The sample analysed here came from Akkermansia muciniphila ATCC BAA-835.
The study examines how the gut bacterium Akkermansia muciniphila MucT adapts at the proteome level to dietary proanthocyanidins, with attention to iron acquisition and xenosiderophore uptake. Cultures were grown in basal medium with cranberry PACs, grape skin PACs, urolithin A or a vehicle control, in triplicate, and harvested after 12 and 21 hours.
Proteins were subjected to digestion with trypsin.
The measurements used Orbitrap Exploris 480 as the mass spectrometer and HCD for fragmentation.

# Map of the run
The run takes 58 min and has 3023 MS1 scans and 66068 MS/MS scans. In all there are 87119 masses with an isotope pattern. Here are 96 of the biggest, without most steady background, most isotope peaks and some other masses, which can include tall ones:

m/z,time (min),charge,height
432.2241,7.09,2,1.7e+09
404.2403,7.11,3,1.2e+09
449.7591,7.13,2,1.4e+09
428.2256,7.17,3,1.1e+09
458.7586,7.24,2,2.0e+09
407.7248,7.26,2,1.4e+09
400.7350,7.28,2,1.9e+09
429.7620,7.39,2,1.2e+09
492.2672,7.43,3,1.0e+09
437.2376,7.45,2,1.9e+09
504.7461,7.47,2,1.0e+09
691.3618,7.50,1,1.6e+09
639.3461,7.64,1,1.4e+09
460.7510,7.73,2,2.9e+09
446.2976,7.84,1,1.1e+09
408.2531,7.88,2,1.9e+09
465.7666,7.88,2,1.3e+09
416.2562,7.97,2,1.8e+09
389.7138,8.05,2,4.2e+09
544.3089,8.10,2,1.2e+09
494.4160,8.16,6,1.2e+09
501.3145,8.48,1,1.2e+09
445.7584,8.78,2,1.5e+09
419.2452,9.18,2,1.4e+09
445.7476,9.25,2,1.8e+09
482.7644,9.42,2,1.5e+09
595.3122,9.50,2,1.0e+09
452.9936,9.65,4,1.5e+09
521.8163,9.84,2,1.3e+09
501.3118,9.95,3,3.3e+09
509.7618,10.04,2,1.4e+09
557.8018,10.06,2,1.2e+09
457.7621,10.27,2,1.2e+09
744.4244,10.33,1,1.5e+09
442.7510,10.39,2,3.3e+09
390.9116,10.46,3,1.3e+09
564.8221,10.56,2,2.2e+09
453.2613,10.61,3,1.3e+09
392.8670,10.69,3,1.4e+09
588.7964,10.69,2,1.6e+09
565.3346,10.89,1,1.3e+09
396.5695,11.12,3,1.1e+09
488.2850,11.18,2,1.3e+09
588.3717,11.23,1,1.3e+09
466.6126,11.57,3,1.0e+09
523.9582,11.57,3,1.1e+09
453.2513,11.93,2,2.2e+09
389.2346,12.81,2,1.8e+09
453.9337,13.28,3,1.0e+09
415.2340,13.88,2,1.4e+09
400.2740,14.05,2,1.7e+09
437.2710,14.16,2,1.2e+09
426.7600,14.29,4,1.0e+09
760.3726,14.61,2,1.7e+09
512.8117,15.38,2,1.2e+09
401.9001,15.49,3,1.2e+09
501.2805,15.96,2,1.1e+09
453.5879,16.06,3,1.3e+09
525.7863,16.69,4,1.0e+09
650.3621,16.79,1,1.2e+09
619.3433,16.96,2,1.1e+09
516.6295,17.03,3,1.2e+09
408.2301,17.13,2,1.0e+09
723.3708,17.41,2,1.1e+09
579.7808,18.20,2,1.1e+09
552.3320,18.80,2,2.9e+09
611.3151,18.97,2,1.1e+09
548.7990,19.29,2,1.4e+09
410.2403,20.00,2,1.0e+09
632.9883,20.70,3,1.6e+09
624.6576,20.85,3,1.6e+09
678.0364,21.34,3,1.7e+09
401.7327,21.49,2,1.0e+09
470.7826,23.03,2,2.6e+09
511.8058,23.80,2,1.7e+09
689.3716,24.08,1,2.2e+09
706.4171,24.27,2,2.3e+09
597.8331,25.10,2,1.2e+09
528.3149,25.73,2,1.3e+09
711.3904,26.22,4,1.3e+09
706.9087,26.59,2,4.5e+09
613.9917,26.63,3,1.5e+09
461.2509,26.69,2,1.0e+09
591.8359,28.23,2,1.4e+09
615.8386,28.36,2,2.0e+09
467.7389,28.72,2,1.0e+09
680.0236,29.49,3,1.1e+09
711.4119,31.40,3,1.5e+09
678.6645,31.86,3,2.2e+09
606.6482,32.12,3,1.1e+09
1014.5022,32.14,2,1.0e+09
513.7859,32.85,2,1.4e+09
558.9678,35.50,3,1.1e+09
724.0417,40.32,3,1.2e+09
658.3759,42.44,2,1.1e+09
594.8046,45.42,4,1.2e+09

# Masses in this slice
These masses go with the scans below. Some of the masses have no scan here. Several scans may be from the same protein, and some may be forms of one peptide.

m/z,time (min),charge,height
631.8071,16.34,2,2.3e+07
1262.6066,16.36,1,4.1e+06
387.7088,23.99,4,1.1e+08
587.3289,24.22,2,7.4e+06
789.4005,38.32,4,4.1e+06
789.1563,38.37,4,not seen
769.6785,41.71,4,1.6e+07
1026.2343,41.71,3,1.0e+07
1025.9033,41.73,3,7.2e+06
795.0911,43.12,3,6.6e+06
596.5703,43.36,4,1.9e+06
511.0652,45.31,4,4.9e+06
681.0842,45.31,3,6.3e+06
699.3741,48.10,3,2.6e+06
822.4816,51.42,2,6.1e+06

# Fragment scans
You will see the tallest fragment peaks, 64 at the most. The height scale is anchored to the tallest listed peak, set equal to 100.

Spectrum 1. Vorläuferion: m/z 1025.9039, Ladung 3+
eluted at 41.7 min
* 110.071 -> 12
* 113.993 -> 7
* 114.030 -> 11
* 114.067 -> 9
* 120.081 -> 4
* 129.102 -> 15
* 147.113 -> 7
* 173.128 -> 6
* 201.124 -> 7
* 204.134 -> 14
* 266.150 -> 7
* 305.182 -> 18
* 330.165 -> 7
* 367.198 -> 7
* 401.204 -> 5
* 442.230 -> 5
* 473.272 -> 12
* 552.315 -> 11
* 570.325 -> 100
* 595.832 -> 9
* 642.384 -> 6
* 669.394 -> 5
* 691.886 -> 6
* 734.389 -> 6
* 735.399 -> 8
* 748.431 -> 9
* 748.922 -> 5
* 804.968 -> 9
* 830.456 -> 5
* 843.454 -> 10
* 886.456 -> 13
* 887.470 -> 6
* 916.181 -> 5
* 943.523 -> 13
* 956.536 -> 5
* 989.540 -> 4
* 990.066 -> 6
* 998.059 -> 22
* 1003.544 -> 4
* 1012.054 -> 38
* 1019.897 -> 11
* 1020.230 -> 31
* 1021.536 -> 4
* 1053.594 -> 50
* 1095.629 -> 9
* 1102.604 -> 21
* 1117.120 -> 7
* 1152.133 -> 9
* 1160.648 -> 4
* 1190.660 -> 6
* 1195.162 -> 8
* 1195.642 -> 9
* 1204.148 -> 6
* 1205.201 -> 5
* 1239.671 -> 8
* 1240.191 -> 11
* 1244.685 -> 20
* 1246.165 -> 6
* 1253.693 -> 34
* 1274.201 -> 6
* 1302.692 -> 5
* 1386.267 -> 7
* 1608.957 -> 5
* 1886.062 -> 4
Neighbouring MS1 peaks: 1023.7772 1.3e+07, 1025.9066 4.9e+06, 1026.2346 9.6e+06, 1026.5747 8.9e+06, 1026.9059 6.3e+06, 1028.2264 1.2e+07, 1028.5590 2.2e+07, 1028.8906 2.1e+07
Proposed sequence: SLEAKLEDIRNLLIYNHPISSVPPATGK
Assignment confidence: very strong
From: LicD family protein (Amuc_1746, B2UMK8)
Identified fragments:
* 110.071 -> 12 [imm. H]
* 113.993 -> 7 [?]
* 114.030 -> 11 [?]
* 114.067 -> 9 [?]
* 120.081 -> 4 [?]
* 129.102 -> 15 [y_1-H2O]
* 147.113 -> 7 [y_1]
* 173.128 -> 6 [a_2]
* 201.124 -> 7 [b_2]
* 204.134 -> 14 [y_2]
* 266.150 -> 7 [int. PPA]
* 305.182 -> 18 [y_3]
* 330.165 -> 7 [b_3]
* 367.198 -> 7 [int. PPAT]
* 401.204 -> 5 [b_4]
* 442.230 -> 5 [?]
* 473.272 -> 12 [y_5]
* 552.315 -> 11 [y_6-H2O]
* 570.325 -> 100 [y_6]
* 595.832 -> 9 [y_12^2+]
* 642.384 -> 6 [b_6]
* 669.394 -> 5 [y_7]
* 691.886 -> 6 [b_12^2+]
* 734.389 -> 6 [y_14^2+]
* 735.399 -> 8 [?]
* 748.431 -> 9 [b_13^2+]
* 748.922 -> 5 [?]
* 804.968 -> 9 [b_14^2+]
* 830.456 -> 5 [?]
* 843.454 -> 10 [y_9]
* 886.456 -> 13 [b_8]
* 887.470 -> 6 [?]
* 916.181 -> 5 [y_25^3+]
* 943.523 -> 13 [b_16^2+]
* 956.536 -> 5 [y_10]
* 989.540 -> 4 [?]
* 990.066 -> 6 [?]
* 998.059 -> 22 [?]
* 1003.544 -> 4 [b_17-NH3^2+]
* 1012.054 -> 38 [b_17^2+]
* 1019.897 -> 11 [precursor-H2O^3+]
* 1020.230 -> 31 [precursor-NH3^3+]
* 1021.536 -> 4 [?]
* 1053.594 -> 50 [y_11]
* 1095.629 -> 9 [y_20^2+]
* 1102.604 -> 21 [?]
* 1117.120 -> 7 [b_19^2+]
* 1152.133 -> 9 [b_20-NH3^2+]
* 1160.648 -> 4 [b_20^2+]
* 1190.660 -> 6 [y_12]
* 1195.162 -> 8 [b_21-H2O^2+]
* 1195.642 -> 9 [b_21-NH3^2+]
* 1204.148 -> 6 [b_21^2+]
* 1205.201 -> 5 [?]
* 1239.671 -> 8 [?]
* 1240.191 -> 11 [?]
* 1244.685 -> 20 [b_22-H2O^2+]
* 1246.165 -> 6 [?]
* 1253.693 -> 34 [b_22^2+]
* 1274.201 -> 6 [y_23^2+]
* 1302.692 -> 5 [?]
* 1386.267 -> 7 [b_25^2+]
* 1608.957 -> 5 [b_14]
* 1886.062 -> 4 [b_16]

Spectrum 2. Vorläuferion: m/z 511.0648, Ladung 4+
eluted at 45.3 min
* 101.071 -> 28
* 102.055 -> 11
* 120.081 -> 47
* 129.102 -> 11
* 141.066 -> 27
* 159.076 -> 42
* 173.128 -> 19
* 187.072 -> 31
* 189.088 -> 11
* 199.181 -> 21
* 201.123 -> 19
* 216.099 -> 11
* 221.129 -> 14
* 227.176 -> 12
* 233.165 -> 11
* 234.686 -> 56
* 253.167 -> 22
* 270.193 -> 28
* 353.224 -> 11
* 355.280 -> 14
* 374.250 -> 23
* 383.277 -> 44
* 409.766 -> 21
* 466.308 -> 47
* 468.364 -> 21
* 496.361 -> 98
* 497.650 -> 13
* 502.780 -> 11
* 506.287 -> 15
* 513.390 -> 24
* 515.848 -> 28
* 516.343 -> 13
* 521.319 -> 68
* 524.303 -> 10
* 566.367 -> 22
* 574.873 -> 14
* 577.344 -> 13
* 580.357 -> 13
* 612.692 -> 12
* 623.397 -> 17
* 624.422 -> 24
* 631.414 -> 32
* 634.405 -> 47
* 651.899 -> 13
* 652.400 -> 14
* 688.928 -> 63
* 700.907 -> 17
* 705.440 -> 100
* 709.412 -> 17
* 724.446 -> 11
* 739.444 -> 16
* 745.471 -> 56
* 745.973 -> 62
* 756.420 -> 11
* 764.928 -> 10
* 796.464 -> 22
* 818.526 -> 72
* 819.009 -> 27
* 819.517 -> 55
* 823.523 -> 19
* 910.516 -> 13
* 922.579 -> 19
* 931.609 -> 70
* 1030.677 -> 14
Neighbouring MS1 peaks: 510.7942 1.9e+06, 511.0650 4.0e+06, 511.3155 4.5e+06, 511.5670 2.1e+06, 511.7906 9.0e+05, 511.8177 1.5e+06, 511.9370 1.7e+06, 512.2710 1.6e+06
Proposed sequence: LRLLQDGNTVLLALFARK
Assignment confidence: very strong
From: LicD family protein (Amuc_1746, B2UMK8)
Identified fragments:
* 101.071 -> 28 [imm. Q]
* 102.055 -> 11 [?]
* 120.081 -> 47 [imm. F]
* 129.102 -> 11 [y_1-H2O]
* 141.066 -> 27 [?]
* 159.076 -> 42 [?]
* 173.128 -> 19 [int. TV-CO]
* 187.072 -> 31 [?]
* 189.088 -> 11 [?]
* 199.181 -> 21 [int. LL-CO]
* 201.123 -> 19 [int. TV]
* 216.099 -> 11 [int. NT]
* 221.129 -> 14 [?]
* 227.176 -> 12 [int. LL]
* 233.165 -> 11 [?]
* 234.686 -> 56 [?]
* 253.167 -> 22 [b_2-NH3]
* 270.193 -> 28 [b_2]
* 353.224 -> 11 [y_6^2+]
* 355.280 -> 14 [a_3]
* 374.250 -> 23 [y_3]
* 383.277 -> 44 [b_3]
* 409.766 -> 21 [y_7^2+]
* 466.308 -> 47 [y_8^2+]
* 468.364 -> 21 [a_4]
* 496.361 -> 98 [b_4]
* 497.650 -> 13 [?]
* 502.780 -> 11 [?]
* 506.287 -> 15 [b_9^2+]
* 513.390 -> 24 [?]
* 515.848 -> 28 [?]
* 516.343 -> 13 [?]
* 521.319 -> 68 [y_4]
* 524.303 -> 10 [?]
* 566.367 -> 22 [y_10^2+]
* 574.873 -> 14 [?]
* 577.344 -> 13 [?]
* 580.357 -> 13 [?]
* 612.692 -> 12 [?]
* 623.397 -> 17 [?]
* 624.422 -> 24 [b_5]
* 631.414 -> 32 [?]
* 634.405 -> 47 [y_5]
* 651.899 -> 13 [y_12^2+]
* 652.400 -> 14 [y_12^2+ iso1]
* 688.928 -> 63 [?]
* 700.907 -> 17 [?]
* 705.440 -> 100 [y_6]
* 709.412 -> 17 [y_13^2+]
* 724.446 -> 11 [?]
* 739.444 -> 16 [b_6]
* 745.471 -> 56 [?]
* 745.973 -> 62 [?]
* 756.420 -> 11 [?]
* 764.928 -> 10 [y_14-NH3^2+]
* 796.464 -> 22 [b_7]
* 818.526 -> 72 [y_7]
* 819.009 -> 27 [?]
* 819.517 -> 55 [?]
* 823.523 -> 19 [?]
* 910.516 -> 13 [b_8]
* 922.579 -> 19 [?]
* 931.609 -> 70 [y_8]
* 1030.677 -> 14 [y_9]

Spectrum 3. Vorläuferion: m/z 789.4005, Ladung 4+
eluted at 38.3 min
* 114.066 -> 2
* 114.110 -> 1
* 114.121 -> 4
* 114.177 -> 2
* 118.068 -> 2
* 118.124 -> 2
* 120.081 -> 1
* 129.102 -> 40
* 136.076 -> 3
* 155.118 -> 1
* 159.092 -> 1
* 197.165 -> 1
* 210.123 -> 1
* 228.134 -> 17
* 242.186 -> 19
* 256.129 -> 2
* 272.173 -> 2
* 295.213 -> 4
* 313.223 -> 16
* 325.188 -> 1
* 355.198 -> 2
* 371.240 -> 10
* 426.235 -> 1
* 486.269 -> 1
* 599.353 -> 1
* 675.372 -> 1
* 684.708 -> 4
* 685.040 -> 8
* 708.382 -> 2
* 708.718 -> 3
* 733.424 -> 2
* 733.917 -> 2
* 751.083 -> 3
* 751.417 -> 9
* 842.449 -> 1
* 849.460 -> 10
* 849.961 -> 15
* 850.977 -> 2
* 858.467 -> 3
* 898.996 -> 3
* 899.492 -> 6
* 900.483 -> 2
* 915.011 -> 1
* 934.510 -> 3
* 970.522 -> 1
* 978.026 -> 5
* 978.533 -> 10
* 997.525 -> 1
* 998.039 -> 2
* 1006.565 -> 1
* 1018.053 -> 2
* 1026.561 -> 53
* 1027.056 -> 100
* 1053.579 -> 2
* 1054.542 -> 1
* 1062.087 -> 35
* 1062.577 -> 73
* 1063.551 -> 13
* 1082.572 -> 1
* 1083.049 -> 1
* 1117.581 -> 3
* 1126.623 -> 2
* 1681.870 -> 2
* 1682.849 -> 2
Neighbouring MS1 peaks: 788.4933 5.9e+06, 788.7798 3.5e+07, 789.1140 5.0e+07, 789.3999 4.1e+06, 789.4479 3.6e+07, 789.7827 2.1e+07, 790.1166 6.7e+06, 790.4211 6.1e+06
Proposed sequence: QYLQFFYGDYLSYPERIQFKHPSVK with an M+1 precursor
Assignment confidence: weak
Lower-ranked matches: QYLQ(+0.98)FFYGDYLSYPERIQFKHPSVK, very weak
From: LicD family protein (Amuc_1746, B2UMK8), if the peptide is right
Identified fragments, assuming the first:
* 114.066 -> 2 [?]
* 114.110 -> 1 [?]
* 114.121 -> 4 [?]
* 114.177 -> 2 [?]
* 118.068 -> 2 [?]
* 118.124 -> 2 [?]
* 120.081 -> 1 [imm. F]
* 129.102 -> 40 [y_1-H2O]
* 136.076 -> 3 [imm. Y]
* 155.118 -> 1 [?]
* 159.092 -> 1 [?]
* 197.165 -> 1 [?]
* 210.123 -> 1 [?]
* 228.134 -> 17 [?]
* 242.186 -> 19 [?]
* 256.129 -> 2 [?]
* 272.173 -> 2 [?]
* 295.213 -> 4 [?]
* 313.223 -> 16 [?]
* 325.188 -> 1 [?]
* 355.198 -> 2 [?]
* 371.240 -> 10 [?]
* 426.235 -> 1 [?]
* 486.269 -> 1 [?]
* 599.353 -> 1 [?]
* 675.372 -> 1 [?]
* 684.708 -> 4 [?]
* 685.040 -> 8 [?]
* 708.382 -> 2 [?]
* 708.718 -> 3 [?]
* 733.424 -> 2 [y_12^2+]
* 733.917 -> 2 [?]
* 751.083 -> 3 [?]
* 751.417 -> 9 [?]
* 842.449 -> 1 [?]
* 849.460 -> 10 [y_14-H2O^2+]
* 849.961 -> 15 [y_14-NH3^2+]
* 850.977 -> 2 [?]
* 858.467 -> 3 [y_14^2+]
* 898.996 -> 3 [?]
* 899.492 -> 6 [?]
* 900.483 -> 2 [?]
* 915.011 -> 1 [y_15^2+]
* 934.510 -> 3 [?]
* 970.522 -> 1 [?]
* 978.026 -> 5 [?]
* 978.533 -> 10 [?]
* 997.525 -> 1 [?]
* 998.039 -> 2 [?]
* 1006.565 -> 1 [?]
* 1018.053 -> 2 [?]
* 1026.561 -> 53 [?]
* 1027.056 -> 100 [?]
* 1053.579 -> 2 [?]
* 1054.542 -> 1 [?]
* 1062.087 -> 35 [?]
* 1062.577 -> 73 [?]
* 1063.551 -> 13 [?]
* 1082.572 -> 1 [y_18^2+]
* 1083.049 -> 1 [?]
* 1117.581 -> 3 [?]
* 1126.623 -> 2 [?]
* 1681.870 -> 2 [?]
* 1682.849 -> 2 [?]

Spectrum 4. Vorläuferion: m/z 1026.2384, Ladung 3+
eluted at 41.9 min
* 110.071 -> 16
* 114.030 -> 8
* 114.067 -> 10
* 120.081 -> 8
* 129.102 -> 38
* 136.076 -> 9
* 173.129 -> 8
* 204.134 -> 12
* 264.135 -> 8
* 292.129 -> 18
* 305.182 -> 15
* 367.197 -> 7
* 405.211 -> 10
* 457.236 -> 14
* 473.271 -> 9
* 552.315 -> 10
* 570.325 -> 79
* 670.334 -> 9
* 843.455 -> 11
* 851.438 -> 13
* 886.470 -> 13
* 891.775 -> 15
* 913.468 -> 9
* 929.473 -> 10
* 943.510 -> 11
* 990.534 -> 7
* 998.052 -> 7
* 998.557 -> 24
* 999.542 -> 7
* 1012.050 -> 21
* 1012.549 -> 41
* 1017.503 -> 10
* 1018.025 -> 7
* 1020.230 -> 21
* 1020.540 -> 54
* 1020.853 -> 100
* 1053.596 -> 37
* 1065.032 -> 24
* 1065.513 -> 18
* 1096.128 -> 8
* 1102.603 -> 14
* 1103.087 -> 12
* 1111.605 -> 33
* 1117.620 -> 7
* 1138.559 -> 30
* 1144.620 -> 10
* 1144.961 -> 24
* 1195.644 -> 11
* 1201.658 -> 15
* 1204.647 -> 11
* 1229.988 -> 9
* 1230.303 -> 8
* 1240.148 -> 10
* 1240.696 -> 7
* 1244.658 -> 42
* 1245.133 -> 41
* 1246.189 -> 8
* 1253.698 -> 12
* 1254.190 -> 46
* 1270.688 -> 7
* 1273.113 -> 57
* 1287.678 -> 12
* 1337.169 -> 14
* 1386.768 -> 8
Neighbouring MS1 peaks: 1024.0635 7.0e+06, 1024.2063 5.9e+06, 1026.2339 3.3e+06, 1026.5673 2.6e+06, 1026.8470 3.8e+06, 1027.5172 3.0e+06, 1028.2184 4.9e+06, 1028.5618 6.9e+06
Proposed sequence: SLEAKLEDIRN(+0.98)LLIYNHPISSVPPATGK
Assignment confidence: very weak
Lower-ranked matches: SLEAKLEDIR(+0.98)NLLIYNHPISSVPPATGK, very weak; SLEAKLEDIRNLLIYN(+0.98)HPISSVPPATGK, very weak
From: LicD family protein (Amuc_1746, B2UMK8)
Identified fragments, assuming the first:
* 110.071 -> 16 [imm. H]
* 114.030 -> 8 [?]
* 114.067 -> 10 [?]
* 120.081 -> 8 [?]
* 129.102 -> 38 [y_1-H2O]
* 136.076 -> 9 [imm. Y]
* 173.129 -> 8 [a_2]
* 204.134 -> 12 [y_2]
* 264.135 -> 8 [?]
* 292.129 -> 18 [?]
* 305.182 -> 15 [y_3]
* 367.197 -> 7 [int. PPAT]
* 405.211 -> 10 [?]
* 457.236 -> 14 [?]
* 473.271 -> 9 [y_5]
* 552.315 -> 10 [y_6-H2O]
* 570.325 -> 79 [y_6]
* 670.334 -> 9 [?]
* 843.455 -> 11 [y_9]
* 851.438 -> 13 [?]
* 886.470 -> 13 [?]
* 891.775 -> 15 [?]
* 913.468 -> 9 [?]
* 929.473 -> 10 [?]
* 943.510 -> 11 [?]
* 990.534 -> 7 [?]
* 998.052 -> 7 [?]
* 998.557 -> 24 [?]
* 999.542 -> 7 [b_9]
* 1012.050 -> 21 [?]
* 1012.549 -> 41 [b_17^2+]
* 1017.503 -> 10 [?]
* 1018.025 -> 7 [?]
* 1020.230 -> 21 [precursor-H2O^3+]
* 1020.540 -> 54 [precursor-NH3^3+]
* 1020.853 -> 100 [?]
* 1053.596 -> 37 [y_11]
* 1065.032 -> 24 [?]
* 1065.513 -> 18 [?]
* 1096.128 -> 8 [y_20^2+]
* 1102.603 -> 14 [?]
* 1103.087 -> 12 [?]
* 1111.605 -> 33 [?]
* 1117.620 -> 7 [b_19^2+]
* 1138.559 -> 30 [?]
* 1144.620 -> 10 [y_21-H2O^2+]
* 1144.961 -> 24 [?]
* 1195.644 -> 11 [b_21-H2O^2+]
* 1201.658 -> 15 [?]
* 1204.647 -> 11 [b_21^2+]
* 1229.988 -> 9 [?]
* 1230.303 -> 8 [?]
* 1240.148 -> 10 [?]
* 1240.696 -> 7 [?]
* 1244.658 -> 42 [?]
* 1245.133 -> 41 [?]
* 1246.189 -> 8 [?]
* 1253.698 -> 12 [?]
* 1254.190 -> 46 [b_22^2+]
* 1270.688 -> 7 [b_11]
* 1273.113 -> 57 [?]
* 1287.678 -> 12 [y_13-NH3]
* 1337.169 -> 14 [?]
* 1386.768 -> 8 [b_25^2+]

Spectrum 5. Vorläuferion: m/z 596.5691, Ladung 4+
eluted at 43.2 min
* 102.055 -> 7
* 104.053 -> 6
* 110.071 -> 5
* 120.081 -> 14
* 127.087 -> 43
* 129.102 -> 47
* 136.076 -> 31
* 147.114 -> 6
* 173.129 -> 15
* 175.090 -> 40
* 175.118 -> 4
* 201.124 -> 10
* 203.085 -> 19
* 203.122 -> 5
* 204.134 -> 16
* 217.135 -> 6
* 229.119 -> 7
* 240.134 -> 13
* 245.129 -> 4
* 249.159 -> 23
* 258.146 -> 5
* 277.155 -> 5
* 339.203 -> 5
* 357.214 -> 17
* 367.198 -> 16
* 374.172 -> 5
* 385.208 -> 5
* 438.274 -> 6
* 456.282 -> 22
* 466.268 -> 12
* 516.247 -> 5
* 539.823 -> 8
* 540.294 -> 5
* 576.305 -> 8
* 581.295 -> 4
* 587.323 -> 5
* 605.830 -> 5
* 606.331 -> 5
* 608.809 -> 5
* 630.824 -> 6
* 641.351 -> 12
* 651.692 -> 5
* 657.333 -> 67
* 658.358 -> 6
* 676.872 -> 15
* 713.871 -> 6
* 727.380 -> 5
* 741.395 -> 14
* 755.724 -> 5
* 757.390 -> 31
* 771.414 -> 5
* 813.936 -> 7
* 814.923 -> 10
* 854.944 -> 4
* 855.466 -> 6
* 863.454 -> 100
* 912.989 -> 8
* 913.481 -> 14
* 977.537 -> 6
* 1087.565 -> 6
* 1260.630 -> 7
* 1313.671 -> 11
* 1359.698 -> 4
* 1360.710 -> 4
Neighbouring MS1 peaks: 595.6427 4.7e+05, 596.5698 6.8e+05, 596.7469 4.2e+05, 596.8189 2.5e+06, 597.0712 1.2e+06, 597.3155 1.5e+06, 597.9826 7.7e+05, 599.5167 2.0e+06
Proposed sequence: AMVEKVPFEAAVNRFIDVYGK
Assignment confidence: very strong
From: LicD family protein (Amuc_1746, B2UMK8)
Identified fragments:
* 102.055 -> 7 [imm. E]
* 104.053 -> 6 [imm. M]
* 110.071 -> 5 [?]
* 120.081 -> 14 [imm. F]
* 127.087 -> 43 [?]
* 129.102 -> 47 [y_1-H2O]
* 136.076 -> 31 [imm. Y]
* 147.114 -> 6 [y_1]
* 173.129 -> 15 [?]
* 175.090 -> 40 [a_2]
* 175.118 -> 4 [?]
* 201.124 -> 10 [int. VE-CO]
* 203.085 -> 19 [b_2]
* 203.122 -> 5 [?]
* 204.134 -> 16 [y_2]
* 217.135 -> 6 [int. PF-CO]
* 229.119 -> 7 [int. VE]
* 240.134 -> 13 [int. EK-H2O]
* 245.129 -> 4 [int. PF]
* 249.159 -> 23 [?]
* 258.146 -> 5 [int. EK]
* 277.155 -> 5 [?]
* 339.203 -> 5 [int. VEK-H2O]
* 357.214 -> 17 [int. VEK]
* 367.198 -> 16 [y_3]
* 374.172 -> 5 [int. PFE]
* 385.208 -> 5 [?]
* 438.274 -> 6 [?]
* 456.282 -> 22 [int. VEKV]
* 466.268 -> 12 [y_4]
* 516.247 -> 5 [int. PFEAA]
* 539.823 -> 8 [?]
* 540.294 -> 5 [?]
* 576.305 -> 8 [?]
* 581.295 -> 4 [y_5]
* 587.323 -> 5 [?]
* 605.830 -> 5 [y_10^2+]
* 606.331 -> 5 [y_10^2+ iso1]
* 608.809 -> 5 [?]
* 630.824 -> 6 [?]
* 641.351 -> 12 [y_11^2+]
* 651.692 -> 5 [y_17^3+]
* 657.333 -> 67 [?]
* 658.358 -> 6 [b_6]
* 676.872 -> 15 [y_12^2+]
* 713.871 -> 6 [?]
* 727.380 -> 5 [b_19^3+]
* 741.395 -> 14 [y_13^2+]
* 755.724 -> 5 [?]
* 757.390 -> 31 [?]
* 771.414 -> 5 [y_20^3+]
* 813.936 -> 7 [?]
* 814.923 -> 10 [y_14^2+]
* 854.944 -> 4 [y_15-NH3^2+]
* 855.466 -> 6 [?]
* 863.454 -> 100 [y_15^2+]
* 912.989 -> 8 [y_16^2+]
* 913.481 -> 14 [?]
* 977.537 -> 6 [?]
* 1087.565 -> 6 [?]
* 1260.630 -> 7 [?]
* 1313.671 -> 11 [?]
* 1359.698 -> 4 [?]
* 1360.710 -> 4 [?]

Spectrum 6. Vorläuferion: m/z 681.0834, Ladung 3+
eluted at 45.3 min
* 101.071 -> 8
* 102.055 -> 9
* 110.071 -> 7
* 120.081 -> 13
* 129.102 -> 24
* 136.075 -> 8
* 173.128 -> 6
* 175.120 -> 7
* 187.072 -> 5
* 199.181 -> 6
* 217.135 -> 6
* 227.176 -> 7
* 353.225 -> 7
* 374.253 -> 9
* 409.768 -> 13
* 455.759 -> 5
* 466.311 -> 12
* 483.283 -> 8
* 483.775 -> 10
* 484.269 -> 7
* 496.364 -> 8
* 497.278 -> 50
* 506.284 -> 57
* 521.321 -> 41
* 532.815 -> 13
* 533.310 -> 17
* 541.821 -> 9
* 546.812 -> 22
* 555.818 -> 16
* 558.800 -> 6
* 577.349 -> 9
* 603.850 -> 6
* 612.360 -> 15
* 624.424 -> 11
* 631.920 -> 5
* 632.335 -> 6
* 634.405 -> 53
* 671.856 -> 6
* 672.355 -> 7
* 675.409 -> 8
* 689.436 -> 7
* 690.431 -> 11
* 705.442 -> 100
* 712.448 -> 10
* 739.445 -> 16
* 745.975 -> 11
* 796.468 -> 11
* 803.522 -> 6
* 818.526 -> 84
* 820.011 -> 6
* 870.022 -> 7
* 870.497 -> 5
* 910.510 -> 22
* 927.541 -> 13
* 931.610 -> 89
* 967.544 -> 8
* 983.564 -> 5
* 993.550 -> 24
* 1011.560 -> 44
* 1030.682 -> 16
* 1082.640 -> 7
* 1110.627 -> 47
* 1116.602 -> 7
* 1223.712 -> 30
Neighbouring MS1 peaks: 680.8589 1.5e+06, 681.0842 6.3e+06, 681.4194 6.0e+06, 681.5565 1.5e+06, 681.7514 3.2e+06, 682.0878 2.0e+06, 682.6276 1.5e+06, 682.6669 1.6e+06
Same neutral mass as scan 2, at another charge and at about the same time. Shared peaks include scan 2's y_5, y_6, y_6^2+, y_7, y_7^2+, y_8, y_8^2+ and y_9.
Proposed sequence: LRLLQDGNTVLLALFARK
Assignment confidence: very strong
From: LicD family protein (Amuc_1746, B2UMK8)
Identified fragments:
* 101.071 -> 8 [imm. Q]
* 102.055 -> 9 [?]
* 110.071 -> 7 [?]
* 120.081 -> 13 [imm. F]
* 129.102 -> 24 [y_1-H2O]
* 136.075 -> 8 [?]
* 173.128 -> 6 [?]
* 175.120 -> 7 [?]
* 187.072 -> 5 [?]
* 199.181 -> 6 [int. LL-CO]
* 217.135 -> 6 [?]
* 227.176 -> 7 [int. LL]
* 353.225 -> 7 [y_6^2+]
* 374.253 -> 9 [y_3]
* 409.768 -> 13 [y_7^2+]
* 455.759 -> 5 [b_8^2+]
* 466.311 -> 12 [y_8^2+]
* 483.283 -> 8 [?]
* 483.775 -> 10 [?]
* 484.269 -> 7 [?]
* 496.364 -> 8 [b_4]
* 497.278 -> 50 [b_9-H2O^2+]
* 506.284 -> 57 [b_9^2+]
* 521.321 -> 41 [y_4]
* 532.815 -> 13 [?]
* 533.310 -> 17 [?]
* 541.821 -> 9 [?]
* 546.812 -> 22 [b_10-H2O^2+]
* 555.818 -> 16 [b_10^2+]
* 558.800 -> 6 [?]
* 577.349 -> 9 [?]
* 603.850 -> 6 [b_11-NH3^2+]
* 612.360 -> 15 [b_11^2+]
* 624.424 -> 11 [b_5]
* 631.920 -> 5 [?]
* 632.335 -> 6 [?]
* 634.405 -> 53 [y_5]
* 671.856 -> 6 [?]
* 672.355 -> 7 [?]
* 675.409 -> 8 [precursor-NH3^3+]
* 689.436 -> 7 [?]
* 690.431 -> 11 [?]
* 705.442 -> 100 [y_6]
* 712.448 -> 10 [?]
* 739.445 -> 16 [b_6]
* 745.975 -> 11 [?]
* 796.468 -> 11 [b_7]
* 803.522 -> 6 [?]
* 818.526 -> 84 [y_7]
* 820.011 -> 6 [?]
* 870.022 -> 7 [b_16^2+]
* 870.497 -> 5 [?]
* 910.510 -> 22 [b_8]
* 927.541 -> 13 [?]
* 931.610 -> 89 [y_8]
* 967.544 -> 8 [?]
* 983.564 -> 5 [a_9]
* 993.550 -> 24 [b_9-H2O]
* 1011.560 -> 44 [b_9]
* 1030.682 -> 16 [y_9]
* 1082.640 -> 7 [a_10]
* 1110.627 -> 47 [b_10]
* 1116.602 -> 7 [?]
* 1223.712 -> 30 [b_11]

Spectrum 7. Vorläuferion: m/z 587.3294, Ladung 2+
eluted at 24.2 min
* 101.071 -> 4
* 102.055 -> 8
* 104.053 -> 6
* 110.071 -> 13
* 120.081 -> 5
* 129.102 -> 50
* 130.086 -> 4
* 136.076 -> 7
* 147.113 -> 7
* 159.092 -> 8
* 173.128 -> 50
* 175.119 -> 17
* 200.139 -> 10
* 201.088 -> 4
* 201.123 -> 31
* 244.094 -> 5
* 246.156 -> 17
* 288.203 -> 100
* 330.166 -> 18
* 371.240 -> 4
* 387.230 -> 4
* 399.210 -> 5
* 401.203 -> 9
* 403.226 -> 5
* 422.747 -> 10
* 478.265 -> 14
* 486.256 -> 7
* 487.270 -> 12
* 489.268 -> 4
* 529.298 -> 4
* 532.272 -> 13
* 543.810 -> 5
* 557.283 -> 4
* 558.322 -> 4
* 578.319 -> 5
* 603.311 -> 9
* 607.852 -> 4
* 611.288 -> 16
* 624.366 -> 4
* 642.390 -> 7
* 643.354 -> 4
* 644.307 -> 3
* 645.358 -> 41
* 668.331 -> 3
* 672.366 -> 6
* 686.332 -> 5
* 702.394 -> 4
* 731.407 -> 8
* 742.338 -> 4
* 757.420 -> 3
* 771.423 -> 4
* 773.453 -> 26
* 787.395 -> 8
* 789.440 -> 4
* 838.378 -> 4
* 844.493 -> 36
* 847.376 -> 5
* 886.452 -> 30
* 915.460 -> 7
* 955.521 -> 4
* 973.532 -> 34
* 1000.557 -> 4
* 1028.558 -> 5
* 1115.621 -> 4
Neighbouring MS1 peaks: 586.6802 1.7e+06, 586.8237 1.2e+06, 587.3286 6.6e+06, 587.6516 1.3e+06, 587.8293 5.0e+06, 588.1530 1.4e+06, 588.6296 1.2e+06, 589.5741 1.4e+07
Relative to scan 1, this peptide measures about 1902.05 Da lighter. Recurring here: scan 1's b_2, b_3, b_4 and b_8.
Proposed sequence: SLEAKLEDIR
Assignment confidence: very strong
From: LicD family protein (Amuc_1746, B2UMK8)
Identified fragments:
* 101.071 -> 4 [?]
* 102.055 -> 8 [imm. E]
* 104.053 -> 6 [?]
* 110.071 -> 13 [?]
* 120.081 -> 5 [?]
* 129.102 -> 50 [?]
* 130.086 -> 4 [?]
* 136.076 -> 7 [?]
* 147.113 -> 7 [?]
* 159.092 -> 8 [?]
* 173.128 -> 50 [a_2]
* 175.119 -> 17 [y_1]
* 200.139 -> 10 [int. AK]
* 201.088 -> 4 [int. EA]
* 201.123 -> 31 [b_2]
* 244.094 -> 5 [?]
* 246.156 -> 17 [?]
* 288.203 -> 100 [y_2]
* 330.166 -> 18 [b_3]
* 371.240 -> 4 [?]
* 387.230 -> 4 [y_6^2+]
* 399.210 -> 5 [?]
* 401.203 -> 9 [b_4]
* 403.226 -> 5 [y_3]
* 422.747 -> 10 [y_7^2+]
* 478.265 -> 14 [y_8-H2O^2+]
* 486.256 -> 7 [int. KLED]
* 487.270 -> 12 [y_8^2+]
* 489.268 -> 4 [?]
* 529.298 -> 4 [b_5]
* 532.272 -> 13 [y_4]
* 543.810 -> 5 [y_9^2+]
* 557.283 -> 4 [?]
* 558.322 -> 4 [?]
* 578.319 -> 5 [precursor-H2O^2+]
* 603.311 -> 9 [?]
* 607.852 -> 4 [?]
* 611.288 -> 16 [?]
* 624.366 -> 4 [b_6-H2O]
* 642.390 -> 7 [?]
* 643.354 -> 4 [?]
* 644.307 -> 3 [?]
* 645.358 -> 41 [y_5]
* 668.331 -> 3 [?]
* 672.366 -> 6 [?]
* 686.332 -> 5 [?]
* 702.394 -> 4 [?]
* 731.407 -> 8 [?]
* 742.338 -> 4 [?]
* 757.420 -> 3 [?]
* 771.423 -> 4 [b_7]
* 773.453 -> 26 [y_6]
* 787.395 -> 8 [?]
* 789.440 -> 4 [?]
* 838.378 -> 4 [?]
* 844.493 -> 36 [y_7]
* 847.376 -> 5 [?]
* 886.452 -> 30 [b_8]
* 915.460 -> 7 [?]
* 955.521 -> 4 [y_8-H2O]
* 973.532 -> 34 [y_8]
* 1000.557 -> 4 [?]
* 1028.558 -> 5 [?]
* 1115.621 -> 4 [?]

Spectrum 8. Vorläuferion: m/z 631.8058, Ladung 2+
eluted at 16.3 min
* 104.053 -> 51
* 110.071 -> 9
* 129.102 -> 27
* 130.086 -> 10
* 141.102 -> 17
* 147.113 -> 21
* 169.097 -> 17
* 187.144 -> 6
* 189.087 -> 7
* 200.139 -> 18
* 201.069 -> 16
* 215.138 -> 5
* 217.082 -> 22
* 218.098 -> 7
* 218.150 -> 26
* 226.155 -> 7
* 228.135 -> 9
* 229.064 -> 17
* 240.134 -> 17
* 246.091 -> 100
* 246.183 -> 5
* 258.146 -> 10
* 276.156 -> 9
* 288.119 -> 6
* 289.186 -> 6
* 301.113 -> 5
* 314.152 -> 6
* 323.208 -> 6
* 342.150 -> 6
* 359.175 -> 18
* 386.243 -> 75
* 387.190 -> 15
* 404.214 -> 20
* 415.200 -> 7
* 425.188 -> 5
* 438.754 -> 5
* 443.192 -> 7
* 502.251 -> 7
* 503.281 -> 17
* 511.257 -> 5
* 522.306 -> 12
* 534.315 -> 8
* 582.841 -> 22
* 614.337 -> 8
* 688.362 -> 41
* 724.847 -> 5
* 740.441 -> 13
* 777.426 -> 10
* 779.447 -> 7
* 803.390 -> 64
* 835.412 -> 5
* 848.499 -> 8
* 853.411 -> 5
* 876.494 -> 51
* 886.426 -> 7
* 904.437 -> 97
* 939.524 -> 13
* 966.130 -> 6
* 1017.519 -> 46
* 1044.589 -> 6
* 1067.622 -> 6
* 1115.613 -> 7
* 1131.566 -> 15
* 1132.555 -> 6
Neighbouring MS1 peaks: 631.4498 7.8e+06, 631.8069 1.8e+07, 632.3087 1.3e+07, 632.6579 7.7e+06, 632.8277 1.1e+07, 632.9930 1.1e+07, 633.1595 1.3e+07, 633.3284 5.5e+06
Proposed sequence: MNLTDGQVQEK
Assignment confidence: very strong
From: LicD family protein (Amuc_1746, B2UMK8)
Identified fragments:
* 104.053 -> 51 [imm. M]
* 110.071 -> 9 [?]
* 129.102 -> 27 [y_1-H2O]
* 130.086 -> 10 [y_1-NH3]
* 141.102 -> 17 [?]
* 147.113 -> 21 [y_1]
* 169.097 -> 17 [?]
* 187.144 -> 6 [int. LT-CO]
* 189.087 -> 7 [int. TD-CO]
* 200.139 -> 18 [int. NL-CO]
* 201.069 -> 16 [?]
* 215.138 -> 5 [int. LT]
* 217.082 -> 22 [int. TD]
* 218.098 -> 7 [a_2]
* 218.150 -> 26 [?]
* 226.155 -> 7 [?]
* 228.135 -> 9 [int. NL]
* 229.064 -> 17 [b_2-NH3]
* 240.134 -> 17 [?]
* 246.091 -> 100 [b_2]
* 246.183 -> 5 [?]
* 258.146 -> 10 [y_2-H2O]
* 276.156 -> 9 [y_2]
* 288.119 -> 6 [?]
* 289.186 -> 6 [?]
* 301.113 -> 5 [int. DGQ]
* 314.152 -> 6 [?]
* 323.208 -> 6 [?]
* 342.150 -> 6 [b_3-NH3]
* 359.175 -> 18 [b_3]
* 386.243 -> 75 [?]
* 387.190 -> 15 [y_3-NH3]
* 404.214 -> 20 [y_3]
* 415.200 -> 7 [?]
* 425.188 -> 5 [?]
* 438.754 -> 5 [?]
* 443.192 -> 7 [b_4-NH3]
* 502.251 -> 7 [?]
* 503.281 -> 17 [y_4]
* 511.257 -> 5 [?]
* 522.306 -> 12 [?]
* 534.315 -> 8 [?]
* 582.841 -> 22 [?]
* 614.337 -> 8 [?]
* 688.362 -> 41 [y_6]
* 724.847 -> 5 [?]
* 740.441 -> 13 [?]
* 777.426 -> 10 [?]
* 779.447 -> 7 [?]
* 803.390 -> 64 [y_7]
* 835.412 -> 5 [?]
* 848.499 -> 8 [?]
* 853.411 -> 5 [?]
* 876.494 -> 51 [?]
* 886.426 -> 7 [y_8-H2O]
* 904.437 -> 97 [y_8]
* 939.524 -> 13 [?]
* 966.130 -> 6 [?]
* 1017.519 -> 46 [y_9]
* 1044.589 -> 6 [?]
* 1067.622 -> 6 [?]
* 1115.613 -> 7 [?]
* 1131.566 -> 15 [y_10]
* 1132.555 -> 6 [?]

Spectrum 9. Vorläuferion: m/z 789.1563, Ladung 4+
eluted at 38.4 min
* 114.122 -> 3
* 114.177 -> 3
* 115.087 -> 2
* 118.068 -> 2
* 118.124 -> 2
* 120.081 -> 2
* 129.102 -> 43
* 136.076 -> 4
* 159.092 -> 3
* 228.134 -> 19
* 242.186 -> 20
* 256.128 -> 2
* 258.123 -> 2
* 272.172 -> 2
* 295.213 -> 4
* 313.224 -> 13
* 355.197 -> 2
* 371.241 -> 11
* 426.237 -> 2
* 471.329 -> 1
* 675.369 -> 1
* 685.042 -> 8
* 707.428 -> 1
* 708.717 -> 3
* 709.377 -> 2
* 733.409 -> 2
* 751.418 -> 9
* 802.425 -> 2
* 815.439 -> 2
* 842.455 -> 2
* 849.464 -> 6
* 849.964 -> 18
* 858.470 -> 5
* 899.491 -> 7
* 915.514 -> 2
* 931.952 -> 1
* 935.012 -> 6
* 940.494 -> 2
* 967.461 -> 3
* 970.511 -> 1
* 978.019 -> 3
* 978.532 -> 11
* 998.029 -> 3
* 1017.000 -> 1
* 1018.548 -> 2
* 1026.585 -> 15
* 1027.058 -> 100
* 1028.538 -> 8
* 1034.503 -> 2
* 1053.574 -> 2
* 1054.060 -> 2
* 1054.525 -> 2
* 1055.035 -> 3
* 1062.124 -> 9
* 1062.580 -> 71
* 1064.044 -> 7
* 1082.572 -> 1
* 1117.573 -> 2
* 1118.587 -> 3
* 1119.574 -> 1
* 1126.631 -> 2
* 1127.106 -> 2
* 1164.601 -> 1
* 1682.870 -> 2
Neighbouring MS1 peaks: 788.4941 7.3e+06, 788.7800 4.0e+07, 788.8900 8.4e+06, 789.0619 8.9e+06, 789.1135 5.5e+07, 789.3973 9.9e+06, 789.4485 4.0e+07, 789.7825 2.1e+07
Proposed sequence: QYLQFFYGDYLSYPERIQFKHPSVK
Assignment confidence: weak
From: LicD family protein (Amuc_1746, B2UMK8), if the peptide is right
Identified fragments:
* 114.122 -> 3 [?]
* 114.177 -> 3 [?]
* 115.087 -> 2 [?]
* 118.068 -> 2 [?]
* 118.124 -> 2 [?]
* 120.081 -> 2 [imm. F]
* 129.102 -> 43 [y_1-H2O]
* 136.076 -> 4 [imm. Y]
* 159.092 -> 3 [?]
* 228.134 -> 19 [?]
* 242.186 -> 20 [?]
* 256.128 -> 2 [?]
* 258.123 -> 2 [?]
* 272.172 -> 2 [?]
* 295.213 -> 4 [?]
* 313.224 -> 13 [?]
* 355.197 -> 2 [?]
* 371.241 -> 11 [?]
* 426.237 -> 2 [?]
* 471.329 -> 1 [?]
* 675.369 -> 1 [?]
* 685.042 -> 8 [?]
* 707.428 -> 1 [?]
* 708.717 -> 3 [?]
* 709.377 -> 2 [?]
* 733.409 -> 2 [y_12^2+]
* 751.418 -> 9 [?]
* 802.425 -> 2 [?]
* 815.439 -> 2 [?]
* 842.455 -> 2 [?]
* 849.464 -> 6 [y_14-H2O^2+]
* 849.964 -> 18 [y_14-NH3^2+]
* 858.470 -> 5 [y_14^2+]
* 899.491 -> 7 [?]
* 915.514 -> 2 [?]
* 931.952 -> 1 [?]
* 935.012 -> 6 [?]
* 940.494 -> 2 [?]
* 967.461 -> 3 [?]
* 970.511 -> 1 [?]
* 978.019 -> 3 [?]
* 978.532 -> 11 [?]
* 998.029 -> 3 [?]
* 1017.000 -> 1 [?]
* 1018.548 -> 2 [?]
* 1026.585 -> 15 [?]
* 1027.058 -> 100 [?]
* 1028.538 -> 8 [?]
* 1034.503 -> 2 [?]
* 1053.574 -> 2 [?]
* 1054.060 -> 2 [y_17^2+]
* 1054.525 -> 2 [?]
* 1055.035 -> 3 [?]
* 1062.124 -> 9 [?]
* 1062.580 -> 71 [?]
* 1064.044 -> 7 [?]
* 1082.572 -> 1 [y_18^2+]
* 1117.573 -> 2 [?]
* 1118.587 -> 3 [?]
* 1119.574 -> 1 [?]
* 1126.631 -> 2 [?]
* 1127.106 -> 2 [?]
* 1164.601 -> 1 [?]
* 1682.870 -> 2 [?]
Apparently also in the isolation window: IKAPSAVPLRVDFAGGWLDVPR [z=3] - b_2 242.186, y_2 272.172, b_3 313.224, y_3 371.241, y_7 842.455, y_9 970.511, y_10 1117.573

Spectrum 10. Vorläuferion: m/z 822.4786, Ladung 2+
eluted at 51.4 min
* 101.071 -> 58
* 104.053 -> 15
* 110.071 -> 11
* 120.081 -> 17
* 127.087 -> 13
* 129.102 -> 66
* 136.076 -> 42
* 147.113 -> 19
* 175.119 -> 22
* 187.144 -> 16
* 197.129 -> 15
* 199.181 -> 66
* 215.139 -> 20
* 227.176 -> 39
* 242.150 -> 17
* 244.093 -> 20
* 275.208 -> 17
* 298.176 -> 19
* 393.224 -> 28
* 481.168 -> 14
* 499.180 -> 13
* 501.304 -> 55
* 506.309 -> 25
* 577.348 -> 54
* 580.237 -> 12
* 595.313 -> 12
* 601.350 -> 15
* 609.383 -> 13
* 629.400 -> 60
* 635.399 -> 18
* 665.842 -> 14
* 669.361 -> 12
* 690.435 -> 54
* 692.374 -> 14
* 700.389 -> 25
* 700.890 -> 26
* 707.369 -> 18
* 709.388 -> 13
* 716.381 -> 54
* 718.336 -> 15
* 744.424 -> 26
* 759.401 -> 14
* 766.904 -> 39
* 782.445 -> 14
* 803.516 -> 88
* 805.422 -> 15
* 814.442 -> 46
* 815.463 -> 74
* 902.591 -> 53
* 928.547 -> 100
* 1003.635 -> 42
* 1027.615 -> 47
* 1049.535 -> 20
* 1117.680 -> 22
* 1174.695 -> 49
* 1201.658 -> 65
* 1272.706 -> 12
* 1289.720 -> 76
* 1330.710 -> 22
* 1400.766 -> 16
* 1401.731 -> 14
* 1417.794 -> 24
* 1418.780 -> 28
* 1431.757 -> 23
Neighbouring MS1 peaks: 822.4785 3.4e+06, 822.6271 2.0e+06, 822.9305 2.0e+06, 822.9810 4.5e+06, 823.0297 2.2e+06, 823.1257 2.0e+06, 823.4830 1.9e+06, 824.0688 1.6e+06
Proposed sequence: LLQDGNTVLLALFAR
Assignment confidence: very strong
From: LicD family protein (Amuc_1746, B2UMK8)
Identified fragments:
* 101.071 -> 58 [imm. Q]
* 104.053 -> 15 [?]
* 110.071 -> 11 [?]
* 120.081 -> 17 [imm. F]
* 127.087 -> 13 [?]
* 129.102 -> 66 [?]
* 136.076 -> 42 [?]
* 147.113 -> 19 [?]
* 175.119 -> 22 [y_1]
* 187.144 -> 16 [?]
* 197.129 -> 15 [?]
* 199.181 -> 66 [a_2]
* 215.139 -> 20 [?]
* 227.176 -> 39 [b_2]
* 242.150 -> 17 [?]
* 244.093 -> 20 [?]
* 275.208 -> 17 [?]
* 298.176 -> 19 [?]
* 393.224 -> 28 [y_3]
* 481.168 -> 14 [?]
* 499.180 -> 13 [?]
* 501.304 -> 55 [?]
* 506.309 -> 25 [y_4]
* 577.348 -> 54 [y_5]
* 580.237 -> 12 [?]
* 595.313 -> 12 [?]
* 601.350 -> 15 [?]
* 609.383 -> 13 [?]
* 629.400 -> 60 [?]
* 635.399 -> 18 [?]
* 665.842 -> 14 [?]
* 669.361 -> 12 [?]
* 690.435 -> 54 [y_6]
* 692.374 -> 14 [?]
* 700.389 -> 25 [y_13-H2O^2+]
* 700.890 -> 26 [y_13-NH3^2+]
* 707.369 -> 18 [?]
* 709.388 -> 13 [y_13^2+]
* 716.381 -> 54 [?]
* 718.336 -> 15 [?]
* 744.424 -> 26 [?]
* 759.401 -> 14 [?]
* 766.904 -> 39 [?]
* 782.445 -> 14 [?]
* 803.516 -> 88 [y_7]
* 805.422 -> 15 [?]
* 814.442 -> 46 [?]
* 815.463 -> 74 [?]
* 902.591 -> 53 [y_8]
* 928.547 -> 100 [?]
* 1003.635 -> 42 [y_9]
* 1027.615 -> 47 [?]
* 1049.535 -> 20 [?]
* 1117.680 -> 22 [y_10]
* 1174.695 -> 49 [y_11]
* 1201.658 -> 65 [?]
* 1272.706 -> 12 [y_12-NH3]
* 1289.720 -> 76 [y_12]
* 1330.710 -> 22 [?]
* 1400.766 -> 16 [y_13-NH3]
* 1401.731 -> 14 [?]
* 1417.794 -> 24 [y_13]
* 1418.780 -> 28 [?]
* 1431.757 -> 23 [?]

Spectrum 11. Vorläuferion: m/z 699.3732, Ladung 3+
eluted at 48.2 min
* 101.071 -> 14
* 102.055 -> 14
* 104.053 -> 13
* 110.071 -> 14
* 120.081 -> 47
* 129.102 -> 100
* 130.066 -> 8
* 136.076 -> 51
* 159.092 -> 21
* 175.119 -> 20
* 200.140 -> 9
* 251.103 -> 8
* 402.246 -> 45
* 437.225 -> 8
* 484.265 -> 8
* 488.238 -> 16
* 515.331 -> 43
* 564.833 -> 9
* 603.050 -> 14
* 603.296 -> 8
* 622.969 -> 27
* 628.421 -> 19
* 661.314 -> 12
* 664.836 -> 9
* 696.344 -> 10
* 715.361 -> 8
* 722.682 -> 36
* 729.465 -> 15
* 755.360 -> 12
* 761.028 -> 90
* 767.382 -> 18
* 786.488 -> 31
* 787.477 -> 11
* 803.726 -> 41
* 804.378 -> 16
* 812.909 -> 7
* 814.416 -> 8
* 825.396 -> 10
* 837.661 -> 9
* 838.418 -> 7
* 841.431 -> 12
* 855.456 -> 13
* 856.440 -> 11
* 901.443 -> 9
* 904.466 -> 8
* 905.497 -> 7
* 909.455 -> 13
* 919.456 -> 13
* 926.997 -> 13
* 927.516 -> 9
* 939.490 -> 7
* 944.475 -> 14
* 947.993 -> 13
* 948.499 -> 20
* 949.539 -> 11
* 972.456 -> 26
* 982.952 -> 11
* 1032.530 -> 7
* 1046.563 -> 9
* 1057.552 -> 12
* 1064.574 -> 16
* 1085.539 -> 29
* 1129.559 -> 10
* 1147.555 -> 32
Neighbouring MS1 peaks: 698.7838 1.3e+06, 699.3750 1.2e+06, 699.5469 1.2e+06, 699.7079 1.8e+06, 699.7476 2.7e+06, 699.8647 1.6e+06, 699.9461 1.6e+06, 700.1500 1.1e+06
Proposed sequence: ENGLRYWLDYGTLLGAVR
Assignment confidence: very strong
From: LicD family protein (Amuc_1746, B2UMK8)
Identified fragments:
* 101.071 -> 14 [?]
* 102.055 -> 14 [a_1]
* 104.053 -> 13 [?]
* 110.071 -> 14 [?]
* 120.081 -> 47 [?]
* 129.102 -> 100 [?]
* 130.066 -> 8 [?]
* 136.076 -> 51 [imm. Y]
* 159.092 -> 21 [imm. W]
* 175.119 -> 20 [y_1]
* 200.140 -> 9 [?]
* 251.103 -> 8 [?]
* 402.246 -> 45 [y_4]
* 437.225 -> 8 [?]
* 484.265 -> 8 [?]
* 488.238 -> 16 [?]
* 515.331 -> 43 [y_5]
* 564.833 -> 9 [?]
* 603.050 -> 14 [?]
* 603.296 -> 8 [?]
* 622.969 -> 27 [?]
* 628.421 -> 19 [y_6]
* 661.314 -> 12 [?]
* 664.836 -> 9 [?]
* 696.344 -> 10 [?]
* 715.361 -> 8 [b_6-H2O]
* 722.682 -> 36 [?]
* 729.465 -> 15 [y_7]
* 755.360 -> 12 [?]
* 761.028 -> 90 [?]
* 767.382 -> 18 [?]
* 786.488 -> 31 [y_8]
* 787.477 -> 11 [?]
* 803.726 -> 41 [?]
* 804.378 -> 16 [?]
* 812.909 -> 7 [?]
* 814.416 -> 8 [?]
* 825.396 -> 10 [?]
* 837.661 -> 9 [?]
* 838.418 -> 7 [?]
* 841.431 -> 12 [?]
* 855.456 -> 13 [?]
* 856.440 -> 11 [?]
* 901.443 -> 9 [b_7-H2O]
* 904.466 -> 8 [?]
* 905.497 -> 7 [?]
* 909.455 -> 13 [?]
* 919.456 -> 13 [b_7]
* 926.997 -> 13 [y_16^2+]
* 927.516 -> 9 [?]
* 939.490 -> 7 [?]
* 944.475 -> 14 [?]
* 947.993 -> 13 [?]
* 948.499 -> 20 [?]
* 949.539 -> 11 [y_9]
* 972.456 -> 26 [?]
* 982.952 -> 11 [?]
* 1032.530 -> 7 [b_8]
* 1046.563 -> 9 [y_10-H2O]
* 1057.552 -> 12 [?]
* 1064.574 -> 16 [y_10]
* 1085.539 -> 29 [?]
* 1129.559 -> 10 [b_9-H2O]
* 1147.555 -> 32 [b_9]

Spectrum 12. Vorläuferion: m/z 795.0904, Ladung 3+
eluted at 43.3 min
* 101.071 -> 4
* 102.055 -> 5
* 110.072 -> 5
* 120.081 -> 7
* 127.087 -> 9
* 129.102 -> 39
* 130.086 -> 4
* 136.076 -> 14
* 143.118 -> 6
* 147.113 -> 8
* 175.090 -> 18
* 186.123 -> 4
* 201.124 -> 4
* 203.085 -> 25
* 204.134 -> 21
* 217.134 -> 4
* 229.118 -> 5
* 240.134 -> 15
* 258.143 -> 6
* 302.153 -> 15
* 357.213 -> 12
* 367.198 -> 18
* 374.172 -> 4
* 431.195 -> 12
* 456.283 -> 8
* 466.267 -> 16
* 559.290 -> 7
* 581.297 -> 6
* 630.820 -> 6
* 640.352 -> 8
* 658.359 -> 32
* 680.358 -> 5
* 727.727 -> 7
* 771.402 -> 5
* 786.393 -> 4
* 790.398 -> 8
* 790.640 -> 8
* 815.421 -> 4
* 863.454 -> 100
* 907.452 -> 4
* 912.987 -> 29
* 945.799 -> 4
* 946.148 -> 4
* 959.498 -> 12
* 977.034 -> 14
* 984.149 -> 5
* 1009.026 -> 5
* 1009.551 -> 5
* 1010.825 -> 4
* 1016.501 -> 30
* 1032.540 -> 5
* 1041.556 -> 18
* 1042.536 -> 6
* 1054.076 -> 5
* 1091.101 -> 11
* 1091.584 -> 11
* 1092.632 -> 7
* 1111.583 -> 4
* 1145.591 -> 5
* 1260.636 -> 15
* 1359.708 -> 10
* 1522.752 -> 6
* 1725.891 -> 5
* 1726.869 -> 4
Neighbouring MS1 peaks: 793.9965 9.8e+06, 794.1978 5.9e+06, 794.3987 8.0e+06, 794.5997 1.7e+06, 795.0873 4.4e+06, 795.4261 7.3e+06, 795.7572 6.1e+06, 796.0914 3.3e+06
The same neutral mass as scan 5, at another charge and at about the same time. Recurring here: that scan's b_6, y_1, y_2, y_3, y_4, y_5, y_15^2+ and y_16^2+.
Proposed sequence: AMVEKVPFEAAVNRFIDVYGK
Assignment confidence: very strong
From: LicD family protein (Amuc_1746, B2UMK8)
Identified fragments:
* 101.071 -> 4 [?]
* 102.055 -> 5 [imm. E]
* 110.072 -> 5 [?]
* 120.081 -> 7 [imm. F]
* 127.087 -> 9 [?]
* 129.102 -> 39 [y_1-H2O]
* 130.086 -> 4 [y_1-NH3]
* 136.076 -> 14 [imm. Y]
* 143.118 -> 6 [?]
* 147.113 -> 8 [y_1]
* 175.090 -> 18 [a_2]
* 186.123 -> 4 [y_2-H2O]
* 201.124 -> 4 [int. VE-CO]
* 203.085 -> 25 [b_2]
* 204.134 -> 21 [y_2]
* 217.134 -> 4 [?]
* 229.118 -> 5 [int. VE]
* 240.134 -> 15 [int. EK-H2O]
* 258.143 -> 6 [int. EK]
* 302.153 -> 15 [b_3]
* 357.213 -> 12 [int. VEK]
* 367.198 -> 18 [y_3]
* 374.172 -> 4 [int. PFE]
* 431.195 -> 12 [b_4]
* 456.283 -> 8 [int. VEKV]
* 466.267 -> 16 [y_4]
* 559.290 -> 7 [b_5]
* 581.297 -> 6 [y_5]
* 630.820 -> 6 [?]
* 640.352 -> 8 [b_6-H2O]
* 658.359 -> 32 [b_6]
* 680.358 -> 5 [?]
* 727.727 -> 7 [y_19^3+]
* 771.402 -> 5 [?]
* 786.393 -> 4 [?]
* 790.398 -> 8 [?]
* 790.640 -> 8 [?]
* 815.421 -> 4 [?]
* 863.454 -> 100 [y_15^2+]
* 907.452 -> 4 [?]
* 912.987 -> 29 [y_16^2+]
* 945.799 -> 4 [?]
* 946.148 -> 4 [?]
* 959.498 -> 12 [b_17^2+]
* 977.034 -> 14 [y_17^2+]
* 984.149 -> 5 [?]
* 1009.026 -> 5 [b_18^2+]
* 1009.551 -> 5 [?]
* 1010.825 -> 4 [?]
* 1016.501 -> 30 [?]
* 1032.540 -> 5 [?]
* 1041.556 -> 18 [y_18^2+]
* 1042.536 -> 6 [?]
* 1054.076 -> 5 [?]
* 1091.101 -> 11 [?]
* 1091.584 -> 11 [?]
* 1092.632 -> 7 [?]
* 1111.583 -> 4 [y_9]
* 1145.591 -> 5 [?]
* 1260.636 -> 15 [?]
* 1359.708 -> 10 [?]
* 1522.752 -> 6 [?]
* 1725.891 -> 5 [y_15]
* 1726.869 -> 4 [?]

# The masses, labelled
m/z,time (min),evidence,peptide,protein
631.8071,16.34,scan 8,MNLTDGQVQEK,LicD family protein (B2UMK8)
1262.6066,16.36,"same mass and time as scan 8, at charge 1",MNLTDGQVQEK,LicD family protein (B2UMK8)
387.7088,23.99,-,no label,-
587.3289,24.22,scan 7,SLEAKLEDIR,LicD family protein (B2UMK8)
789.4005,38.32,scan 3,QYLQFFYGDYLSYPERIQFKHPSVK with an M+1 precursor (only a guess),"LicD family protein (B2UMK8), if the peptide is right"
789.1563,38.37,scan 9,QYLQFFYGDYLSYPERIQFKHPSVK (uncertain),"LicD family protein (B2UMK8), if the peptide is right"
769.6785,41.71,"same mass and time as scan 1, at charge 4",SLEAKLEDIRNLLIYNHPISSVPPATGK,LicD family protein (B2UMK8)
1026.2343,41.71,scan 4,SLEAKLEDIRN(+0.98)LLIYNHPISSVPPATGK (site uncertain),LicD family protein (B2UMK8)
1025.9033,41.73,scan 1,SLEAKLEDIRNLLIYNHPISSVPPATGK,LicD family protein (B2UMK8)
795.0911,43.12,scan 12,AMVEKVPFEAAVNRFIDVYGK,LicD family protein (B2UMK8)
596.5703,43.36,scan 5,AMVEKVPFEAAVNRFIDVYGK,LicD family protein (B2UMK8)
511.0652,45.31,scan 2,LRLLQDGNTVLLALFARK,LicD family protein (B2UMK8)
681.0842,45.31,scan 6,LRLLQDGNTVLLALFARK,LicD family protein (B2UMK8)
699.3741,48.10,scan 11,ENGLRYWLDYGTLLGAVR,LicD family protein (B2UMK8)
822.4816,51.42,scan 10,LLQDGNTVLLALFAR,LicD family protein (B2UMK8)

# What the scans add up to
- Scans 1, 2, 4, 5, 6, 7, 8, 10, 11 and 12: 7 peptides of LicD family protein (Amuc_1746, B2UMK8). These scans cover residues 37-82, 85-102, 197-207 and 292-312 of its 319 residues. Scans 3 and 9 may belong here too.